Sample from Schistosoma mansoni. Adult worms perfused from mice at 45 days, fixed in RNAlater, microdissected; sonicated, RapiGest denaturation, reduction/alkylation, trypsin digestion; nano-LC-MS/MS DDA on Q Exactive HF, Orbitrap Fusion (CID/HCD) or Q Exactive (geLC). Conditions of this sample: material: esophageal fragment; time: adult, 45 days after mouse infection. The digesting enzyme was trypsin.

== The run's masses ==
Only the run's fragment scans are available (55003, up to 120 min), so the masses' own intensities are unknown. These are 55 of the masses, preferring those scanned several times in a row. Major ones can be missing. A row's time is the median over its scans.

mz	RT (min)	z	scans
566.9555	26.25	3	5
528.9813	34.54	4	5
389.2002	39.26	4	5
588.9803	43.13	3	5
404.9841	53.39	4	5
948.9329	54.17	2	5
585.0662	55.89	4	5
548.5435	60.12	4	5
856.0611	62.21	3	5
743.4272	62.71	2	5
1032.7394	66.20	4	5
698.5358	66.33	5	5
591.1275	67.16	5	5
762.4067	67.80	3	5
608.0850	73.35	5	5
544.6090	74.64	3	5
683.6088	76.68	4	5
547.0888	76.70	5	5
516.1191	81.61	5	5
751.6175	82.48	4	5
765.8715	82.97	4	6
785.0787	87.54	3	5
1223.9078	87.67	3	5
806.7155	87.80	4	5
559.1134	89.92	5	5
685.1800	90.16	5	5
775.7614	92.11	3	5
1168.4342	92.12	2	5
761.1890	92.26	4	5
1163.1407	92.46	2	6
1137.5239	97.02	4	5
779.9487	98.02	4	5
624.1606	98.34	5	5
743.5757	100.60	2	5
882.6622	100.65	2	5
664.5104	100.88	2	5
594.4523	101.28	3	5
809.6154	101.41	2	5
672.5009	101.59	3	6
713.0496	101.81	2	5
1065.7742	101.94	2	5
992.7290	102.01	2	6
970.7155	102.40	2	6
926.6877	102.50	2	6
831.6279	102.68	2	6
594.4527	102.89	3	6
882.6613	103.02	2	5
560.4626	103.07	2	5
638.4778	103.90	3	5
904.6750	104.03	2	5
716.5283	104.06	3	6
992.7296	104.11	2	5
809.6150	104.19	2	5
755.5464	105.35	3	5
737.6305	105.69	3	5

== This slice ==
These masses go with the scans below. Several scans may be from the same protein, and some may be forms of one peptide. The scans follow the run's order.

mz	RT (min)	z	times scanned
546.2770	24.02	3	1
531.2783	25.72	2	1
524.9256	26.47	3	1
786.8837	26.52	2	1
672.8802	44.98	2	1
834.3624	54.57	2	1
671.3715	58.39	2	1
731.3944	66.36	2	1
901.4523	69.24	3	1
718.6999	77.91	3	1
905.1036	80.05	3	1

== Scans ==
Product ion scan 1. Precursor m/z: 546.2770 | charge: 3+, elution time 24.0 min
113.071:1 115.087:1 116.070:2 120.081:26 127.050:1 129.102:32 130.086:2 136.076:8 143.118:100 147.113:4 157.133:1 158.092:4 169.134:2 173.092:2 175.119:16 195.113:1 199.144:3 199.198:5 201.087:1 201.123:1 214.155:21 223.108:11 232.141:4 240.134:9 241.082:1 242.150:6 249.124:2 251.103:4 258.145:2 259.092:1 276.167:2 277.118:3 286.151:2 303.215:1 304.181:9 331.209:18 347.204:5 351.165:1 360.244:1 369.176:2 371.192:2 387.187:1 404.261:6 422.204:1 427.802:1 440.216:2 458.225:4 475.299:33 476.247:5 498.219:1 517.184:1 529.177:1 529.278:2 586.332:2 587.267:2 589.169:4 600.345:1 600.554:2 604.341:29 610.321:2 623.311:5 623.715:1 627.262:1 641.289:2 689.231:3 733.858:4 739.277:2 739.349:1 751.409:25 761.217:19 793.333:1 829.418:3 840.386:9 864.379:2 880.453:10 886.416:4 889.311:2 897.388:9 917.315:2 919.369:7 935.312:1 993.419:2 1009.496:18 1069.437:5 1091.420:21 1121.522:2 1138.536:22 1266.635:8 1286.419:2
Call: no reliable match

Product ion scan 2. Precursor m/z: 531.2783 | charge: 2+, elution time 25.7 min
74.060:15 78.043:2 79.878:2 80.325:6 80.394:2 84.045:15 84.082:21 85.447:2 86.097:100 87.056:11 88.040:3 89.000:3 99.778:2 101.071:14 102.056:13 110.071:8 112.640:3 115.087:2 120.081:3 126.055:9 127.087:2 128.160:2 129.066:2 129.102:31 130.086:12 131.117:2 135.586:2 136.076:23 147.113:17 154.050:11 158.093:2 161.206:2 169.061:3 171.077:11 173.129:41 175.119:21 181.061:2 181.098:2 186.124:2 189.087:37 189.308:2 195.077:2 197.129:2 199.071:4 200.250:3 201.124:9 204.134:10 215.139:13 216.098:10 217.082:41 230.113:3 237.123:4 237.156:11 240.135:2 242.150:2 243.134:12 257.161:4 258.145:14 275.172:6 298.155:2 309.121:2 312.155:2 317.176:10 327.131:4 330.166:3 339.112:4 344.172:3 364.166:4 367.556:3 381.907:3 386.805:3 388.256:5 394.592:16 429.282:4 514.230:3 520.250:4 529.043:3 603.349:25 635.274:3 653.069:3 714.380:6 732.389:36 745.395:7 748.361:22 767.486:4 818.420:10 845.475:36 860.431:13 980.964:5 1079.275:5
Call: SEIESQIQK, probability 99%
Protein: V-type proton ATPase subunit G (G4LYK6)
Assignments: y(1) 147.113, y(2) 275.172, y(3) 388.256, y(5) 603.349, y(6) 732.389, y(7) 845.475, b(2) 217.082, b(3) 330.166, y(1)-H2O 129.102, y(1)-NH3 130.086, y(2)-H2O 257.161, y(2)-NH3 258.145, y(6)-H2O 714.380, b(2)-H2O 199.071, b(3)-H2O 312.155, a(2) 189.087, Imm-E-H2O 84.045, Imm-K-NH3 84.082, Imm-L/I 86.097, Imm-Q 101.071, Imm-E 102.056

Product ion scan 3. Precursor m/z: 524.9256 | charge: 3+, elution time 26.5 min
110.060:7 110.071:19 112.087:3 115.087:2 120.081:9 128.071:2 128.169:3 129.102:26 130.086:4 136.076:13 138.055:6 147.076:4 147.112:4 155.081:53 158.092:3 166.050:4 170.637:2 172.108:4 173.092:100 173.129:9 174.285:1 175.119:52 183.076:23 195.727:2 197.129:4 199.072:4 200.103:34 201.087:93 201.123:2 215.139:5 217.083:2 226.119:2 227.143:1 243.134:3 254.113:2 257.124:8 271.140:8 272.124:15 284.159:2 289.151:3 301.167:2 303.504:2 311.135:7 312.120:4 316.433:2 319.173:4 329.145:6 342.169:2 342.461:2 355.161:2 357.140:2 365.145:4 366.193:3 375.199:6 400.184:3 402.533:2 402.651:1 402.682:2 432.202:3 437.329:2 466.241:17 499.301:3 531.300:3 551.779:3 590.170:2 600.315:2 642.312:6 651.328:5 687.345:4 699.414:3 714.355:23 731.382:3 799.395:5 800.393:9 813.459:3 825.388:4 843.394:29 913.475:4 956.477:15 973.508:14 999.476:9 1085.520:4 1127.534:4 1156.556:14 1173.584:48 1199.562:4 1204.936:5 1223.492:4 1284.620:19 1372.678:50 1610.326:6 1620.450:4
Call: AEAQAEIEAERAER, probability 99%
Protein: V-type proton ATPase subunit G (G4LYK6)
Assignments: y(1) 175.119, y(3) 375.199, y(4) 531.300, y(6) 731.382, y(6)++ 366.193, y(8) 973.508, y(9)++ 551.779, y(10) 1173.584, y(11)++ 651.328, y(12) 1372.678, b(2) 201.087, b(3) 272.124, b(4) 400.184, y(1)-NH3 158.092, y(6)-NH3 714.355, y(7)-NH3 843.394, y(8)-NH3 956.477, y(9)-NH3 1085.520, y(10)-NH3 1156.556, y(11)-NH3 1284.620, b(2)-H2O 183.076, b(3)-H2O 254.113, a(2) 173.092, int(AQ-CO) 172.108, int(AQ) 200.103, int(EI-CO) 215.139, int(EI) 243.134, int(AQA) 271.140, int(EAQ-H2O) 311.135, int(EAQ) 329.145, Imm-R-NH3 112.087

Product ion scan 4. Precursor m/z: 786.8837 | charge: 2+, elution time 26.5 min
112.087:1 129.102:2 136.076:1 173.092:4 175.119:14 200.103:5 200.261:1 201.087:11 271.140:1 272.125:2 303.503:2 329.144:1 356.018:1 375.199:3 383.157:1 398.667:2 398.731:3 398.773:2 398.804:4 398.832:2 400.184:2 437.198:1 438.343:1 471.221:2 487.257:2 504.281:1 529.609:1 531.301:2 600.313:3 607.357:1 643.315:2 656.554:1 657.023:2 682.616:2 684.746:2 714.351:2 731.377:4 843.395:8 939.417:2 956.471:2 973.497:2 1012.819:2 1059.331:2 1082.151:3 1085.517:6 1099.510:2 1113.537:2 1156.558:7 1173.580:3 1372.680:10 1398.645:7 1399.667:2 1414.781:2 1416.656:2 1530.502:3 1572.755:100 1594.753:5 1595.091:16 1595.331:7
The same neutral mass as scan 3, at another charge and at about the same time. Recurring here: that scan's b(4), y(1), y(3), y(4), y(6), y(8), y(10) and y(12).
Call: AEAQAEIEAERAER, probability 99%
Protein: V-type proton ATPase subunit G (G4LYK6)
Assignments: y(1) 175.119, y(3) 375.199, y(4) 531.301, y(6) 731.377, y(8) 973.497, y(8)++ 487.257, y(10) 1173.580, y(12) 1372.680, b(2) 201.087, b(3) 272.125, b(4) 400.184, b(5) 471.221, b(13) 1398.645, y(5)-NH3 643.315, y(6)-NH3 714.351, y(7)-NH3 843.395, y(8)-NH3 956.471, y(9)-NH3 1085.517, y(10)-NH3 1156.558, b(4)-NH3 383.157, a(2) 173.092, precursor 1572.755, int(AQA) 271.140, int(EAQ) 329.144, Imm-R-NH3 112.087

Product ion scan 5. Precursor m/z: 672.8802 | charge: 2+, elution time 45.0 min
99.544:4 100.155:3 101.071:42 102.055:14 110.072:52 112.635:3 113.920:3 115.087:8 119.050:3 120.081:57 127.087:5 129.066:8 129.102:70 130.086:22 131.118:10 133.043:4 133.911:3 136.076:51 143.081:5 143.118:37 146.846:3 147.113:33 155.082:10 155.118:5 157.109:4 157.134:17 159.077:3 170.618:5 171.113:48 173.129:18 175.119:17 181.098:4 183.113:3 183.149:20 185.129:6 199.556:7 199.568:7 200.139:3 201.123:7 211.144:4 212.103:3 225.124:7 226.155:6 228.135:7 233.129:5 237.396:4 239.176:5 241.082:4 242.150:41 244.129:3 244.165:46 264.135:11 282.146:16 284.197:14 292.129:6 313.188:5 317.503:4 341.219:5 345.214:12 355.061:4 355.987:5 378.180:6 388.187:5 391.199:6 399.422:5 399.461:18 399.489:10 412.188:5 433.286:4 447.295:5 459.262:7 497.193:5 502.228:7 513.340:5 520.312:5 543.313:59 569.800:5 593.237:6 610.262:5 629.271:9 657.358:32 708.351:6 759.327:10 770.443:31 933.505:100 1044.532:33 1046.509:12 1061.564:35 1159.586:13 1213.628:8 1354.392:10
Call: VAIQYLNPTTPK, probability 99%
Protein: mRNA export protein rae1-related (G4VQN0)
Assignments: y(1) 147.113, y(2) 244.165, y(3) 345.214, y(5) 543.313, y(6) 657.358, y(7) 770.443, y(8) 933.505, y(9) 1061.564, b(2) 171.113, b(3) 284.197, y(1)-H2O 129.102, y(1)-NH3 130.086, y(2)-H2O 226.155, y(9)-NH3 1044.532, a(2) 143.118, int(AI-CO) 157.134, int(AI) 185.129, int(LN-CO) 200.139, int(NP) 212.103, int(LN) 228.135, int(IQ) 242.150, int(QY-CO) 264.135, int(QY) 292.129, int(AIQ) 313.188, int(YLN) 391.199, Imm-Q 101.071, Imm-Y 136.076

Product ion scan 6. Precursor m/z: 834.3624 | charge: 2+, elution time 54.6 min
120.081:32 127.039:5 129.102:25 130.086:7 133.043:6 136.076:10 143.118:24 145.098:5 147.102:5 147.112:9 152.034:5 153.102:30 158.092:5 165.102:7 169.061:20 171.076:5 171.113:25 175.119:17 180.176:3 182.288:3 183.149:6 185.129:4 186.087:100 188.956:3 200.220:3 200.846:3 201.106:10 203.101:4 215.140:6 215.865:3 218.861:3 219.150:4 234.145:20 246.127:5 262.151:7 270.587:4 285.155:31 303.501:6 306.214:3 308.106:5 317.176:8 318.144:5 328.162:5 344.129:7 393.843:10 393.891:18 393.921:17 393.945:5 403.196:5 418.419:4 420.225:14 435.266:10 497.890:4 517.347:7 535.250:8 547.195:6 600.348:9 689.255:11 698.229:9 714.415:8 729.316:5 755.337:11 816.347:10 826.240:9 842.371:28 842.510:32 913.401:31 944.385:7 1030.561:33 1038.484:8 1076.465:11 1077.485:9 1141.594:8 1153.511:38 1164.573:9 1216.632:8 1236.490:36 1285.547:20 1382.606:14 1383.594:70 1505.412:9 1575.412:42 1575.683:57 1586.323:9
Call: GQVFC[Carbamidomethyl]YASGYDWSK, probability 99%
Protein: mRNA export protein rae1-related (G4VQN0)
Assignments: y(1) 147.112, y(2) 234.145, y(3) 420.225, y(4) 535.250, y(6) 755.337, y(7) 842.371, y(9) 1076.465, y(10) 1236.490, b(2) 186.087, b(3) 285.155, b(8) 913.401, y(1)-H2O 129.102, y(1)-NH3 130.086, y(3)-NH3 403.196, b(2)-NH3 169.061, a(2) 158.092, Imm-F 120.081, Imm-C(cam) 133.043, Imm-Y 136.076

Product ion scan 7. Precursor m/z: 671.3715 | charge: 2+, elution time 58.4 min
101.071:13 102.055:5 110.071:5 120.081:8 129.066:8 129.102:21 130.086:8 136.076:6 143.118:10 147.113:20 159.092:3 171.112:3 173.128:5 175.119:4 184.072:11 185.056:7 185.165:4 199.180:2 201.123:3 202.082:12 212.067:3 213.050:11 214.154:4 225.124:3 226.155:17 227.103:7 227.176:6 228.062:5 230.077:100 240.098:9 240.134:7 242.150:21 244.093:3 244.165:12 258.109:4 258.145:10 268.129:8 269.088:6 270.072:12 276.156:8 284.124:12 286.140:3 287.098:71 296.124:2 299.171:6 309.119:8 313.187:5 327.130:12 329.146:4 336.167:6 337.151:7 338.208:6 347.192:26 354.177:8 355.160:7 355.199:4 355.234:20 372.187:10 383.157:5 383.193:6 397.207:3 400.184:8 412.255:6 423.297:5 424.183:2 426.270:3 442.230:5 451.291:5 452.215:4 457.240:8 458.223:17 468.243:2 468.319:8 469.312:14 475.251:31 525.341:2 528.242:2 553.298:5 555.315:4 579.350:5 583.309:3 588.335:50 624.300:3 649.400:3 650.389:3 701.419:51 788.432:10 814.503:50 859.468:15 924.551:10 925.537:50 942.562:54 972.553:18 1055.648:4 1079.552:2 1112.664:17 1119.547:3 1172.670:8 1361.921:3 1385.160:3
Call: NDGIQLLLQAEK, probability 99%
Protein: V-type proton ATPase subunit G (G4LYK6)
Assignments: y(1) 147.113, y(2) 276.156, y(3) 347.192, y(4) 475.251, y(5) 588.335, y(6) 701.419, y(7) 814.503, y(8) 942.562, y(9) 1055.648, y(10) 1112.664, b(2) 230.077, b(3) 287.098, b(4) 400.184, b(5) 528.242, y(1)-H2O 129.102, y(1)-NH3 130.086, y(2)-H2O 258.145, y(4)-H2O 457.240, y(4)-NH3 458.223, y(8)-H2O 924.551, y(8)-NH3 925.537, b(2)-H2O 212.067, b(2)-NH3 213.050, b(3)-H2O 269.088, b(3)-NH3 270.072, b(4)-NH3 383.157, b(6)-NH3 624.300, a(2) 202.082, a(4) 372.187, int(GI-CO) 143.118, int(GI) 171.112, int(LL-CO) 199.180, int(IQ-CO) 214.154, int(LL) 227.176, int(IQ) 242.150, int(DGI) 286.140, int(GIQ) 299.171, int(LQA) 313.187, int(QAE) 329.146, int(IQL) 355.234, int(GIQL) 412.255, int(LLQA) 426.270, int(LQAE) 442.230, int(IQLL) 468.319, Imm-Q 101.071, Imm-E 102.055

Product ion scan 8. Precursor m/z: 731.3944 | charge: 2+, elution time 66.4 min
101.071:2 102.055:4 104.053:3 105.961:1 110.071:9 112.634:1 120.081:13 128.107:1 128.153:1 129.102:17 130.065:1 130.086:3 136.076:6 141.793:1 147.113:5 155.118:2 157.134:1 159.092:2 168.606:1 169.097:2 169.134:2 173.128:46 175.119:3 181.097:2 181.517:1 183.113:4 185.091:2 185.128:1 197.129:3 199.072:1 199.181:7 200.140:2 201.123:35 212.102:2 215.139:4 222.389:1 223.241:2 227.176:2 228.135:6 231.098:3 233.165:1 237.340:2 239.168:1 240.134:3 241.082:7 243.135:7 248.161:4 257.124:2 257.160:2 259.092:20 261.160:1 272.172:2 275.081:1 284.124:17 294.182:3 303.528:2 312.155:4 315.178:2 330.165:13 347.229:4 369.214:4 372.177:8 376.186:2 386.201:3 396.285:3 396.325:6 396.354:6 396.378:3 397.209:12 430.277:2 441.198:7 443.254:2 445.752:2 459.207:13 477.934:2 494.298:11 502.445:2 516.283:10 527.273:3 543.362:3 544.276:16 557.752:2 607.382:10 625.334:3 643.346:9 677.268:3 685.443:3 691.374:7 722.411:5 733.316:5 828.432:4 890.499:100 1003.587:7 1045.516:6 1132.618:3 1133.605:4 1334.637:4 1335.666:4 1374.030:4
Call: SLEELPADLFVTK, probability 99%
Protein: Putative splicing factor 3a (A0A3Q0KBM9)
Assignments: y(1) 147.113, y(2) 248.161, y(3) 347.229, y(4) 494.298, y(5) 607.382, y(6) 722.411, y(8) 890.499, y(8)++ 445.752, y(9) 1003.587, y(10) 1132.618, b(2) 201.123, b(3) 330.165, b(4) 459.207, y(1)-H2O 129.102, y(1)-NH3 130.086, b(2)-H2O 183.113, b(3)-H2O 312.155, b(4)-H2O 441.198, a(2) 173.128, int(PA) 169.097, int(LE-CO) 215.139, int(EE-CO) 231.098, int(LF-CO) 233.165, int(EE-H2O) 241.082, int(LE) 243.135, int(EE) 259.092, int(LF) 261.160, int(PAD) 284.124, int(LEE) 372.177, int(DLF) 376.186, int(LPAD) 397.209, int(PADLF) 544.276, int(PADLFV) 643.346, Imm-E 102.055, Imm-F 120.081

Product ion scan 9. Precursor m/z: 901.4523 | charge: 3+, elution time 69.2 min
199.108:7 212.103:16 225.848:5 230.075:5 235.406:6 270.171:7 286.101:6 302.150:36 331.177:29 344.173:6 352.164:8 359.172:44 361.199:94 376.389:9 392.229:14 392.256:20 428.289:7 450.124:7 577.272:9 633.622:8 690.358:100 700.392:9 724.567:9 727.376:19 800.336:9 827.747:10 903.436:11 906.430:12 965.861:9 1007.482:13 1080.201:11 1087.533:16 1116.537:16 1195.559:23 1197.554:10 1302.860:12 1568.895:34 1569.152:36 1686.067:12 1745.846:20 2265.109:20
Call: GIPGFGPTGLPDRIESTTTDLSEWR, probability 90%
Protein: Translation initiation factor eIF2B subunit delta (A0A5K4EVN4)
Assignments: y(2) 361.199, y(4) 577.272, y(5) 690.358, y(7) 906.430, y(8) 1007.482, y(10) 1195.559, y(15)++ 903.436, y(19)++ 1087.533, b(8) 727.376, y(2)-NH3 344.173, int(PT) 199.108, int(PGF) 302.150, int(PGFG) 359.172

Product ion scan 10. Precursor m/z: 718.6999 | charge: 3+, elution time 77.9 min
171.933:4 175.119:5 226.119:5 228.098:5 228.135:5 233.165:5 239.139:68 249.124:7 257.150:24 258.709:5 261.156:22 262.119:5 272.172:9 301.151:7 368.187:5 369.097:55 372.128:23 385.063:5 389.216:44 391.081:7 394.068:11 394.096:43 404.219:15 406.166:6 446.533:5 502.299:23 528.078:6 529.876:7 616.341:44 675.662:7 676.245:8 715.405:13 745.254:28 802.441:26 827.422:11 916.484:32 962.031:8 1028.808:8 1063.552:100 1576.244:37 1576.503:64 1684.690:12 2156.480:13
Call: [Acetyl]-TLFTSGTQNVFNSVNIGANK, probability 99%
Protein: mRNA export protein rae1-related (G4VQN0)
Assignments: y(2) 261.156, y(4) 389.216, y(5) 502.299, y(6) 616.341, y(7) 715.405, y(8) 802.441, y(9) 916.484, y(10) 1063.552, b(2) 257.150, b(3) 404.219, b(2)-H2O 239.139, int(NI) 228.135, int(FT) 249.124, int(FN) 262.119, int(NSV) 301.151

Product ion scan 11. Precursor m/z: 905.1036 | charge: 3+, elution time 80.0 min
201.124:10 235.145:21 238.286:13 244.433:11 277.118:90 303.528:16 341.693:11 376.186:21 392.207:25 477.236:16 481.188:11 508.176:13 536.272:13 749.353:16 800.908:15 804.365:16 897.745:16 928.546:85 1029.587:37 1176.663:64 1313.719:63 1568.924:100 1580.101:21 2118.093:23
Call: [Acetyl]-AYVTSTQFC[Carbamidomethyl]NWHFTPSELITLR, probability 90%
Protein: Cyclin-H (A0A5K4F210)
Assignments: y(8) 928.546, y(9) 1029.587, y(10) 1176.663, y(11) 1313.719, b(2) 277.118, b(3) 376.186, b(4) 477.236, int(VT) 201.124

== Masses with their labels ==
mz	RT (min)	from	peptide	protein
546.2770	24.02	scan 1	unassigned	-
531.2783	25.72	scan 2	SEIESQIQK	V-type proton ATPase subunit G (G4LYK6)
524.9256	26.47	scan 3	AEAQAEIEAERAER	V-type proton ATPase subunit G (G4LYK6)
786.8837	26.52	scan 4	AEAQAEIEAERAER	V-type proton ATPase subunit G (G4LYK6)
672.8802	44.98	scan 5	VAIQYLNPTTPK	mRNA export protein rae1-related (G4VQN0)
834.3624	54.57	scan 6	GQVFC[Carbamidomethyl]YASGYDWSK	mRNA export protein rae1-related (G4VQN0)
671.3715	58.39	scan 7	NDGIQLLLQAEK	V-type proton ATPase subunit G (G4LYK6)
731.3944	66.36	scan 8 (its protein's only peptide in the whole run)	SLEELPADLFVTK	Putative splicing factor 3a (A0A3Q0KBM9) (rests on one peptide)
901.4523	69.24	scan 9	GIPGFGPTGLPDRIESTTTDLSEWR	Translation initiation factor eIF2B subunit delta (A0A5K4EVN4)
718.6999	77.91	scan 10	[Acetyl]-TLFTSGTQNVFNSVNIGANK	mRNA export protein rae1-related (G4VQN0)
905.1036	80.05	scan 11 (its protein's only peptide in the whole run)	[Acetyl]-AYVTSTQFC[Carbamidomethyl]NWHFTPSELITLR	Cyclin-H (A0A5K4F210) (rests on one peptide)

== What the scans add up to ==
- Scans 2, 3, 4 and 7: 3 peptides of V-type proton ATPase subunit G (G4LYK6). These scans cover residues 5-16, 38-51 and 67-75 of its 120 residues.
- Scans 5, 6 and 10: 3 peptides of mRNA export protein rae1-related (G4VQN0). These scans cover residues 2-21, 239-250 and 324-337 of its 365 residues.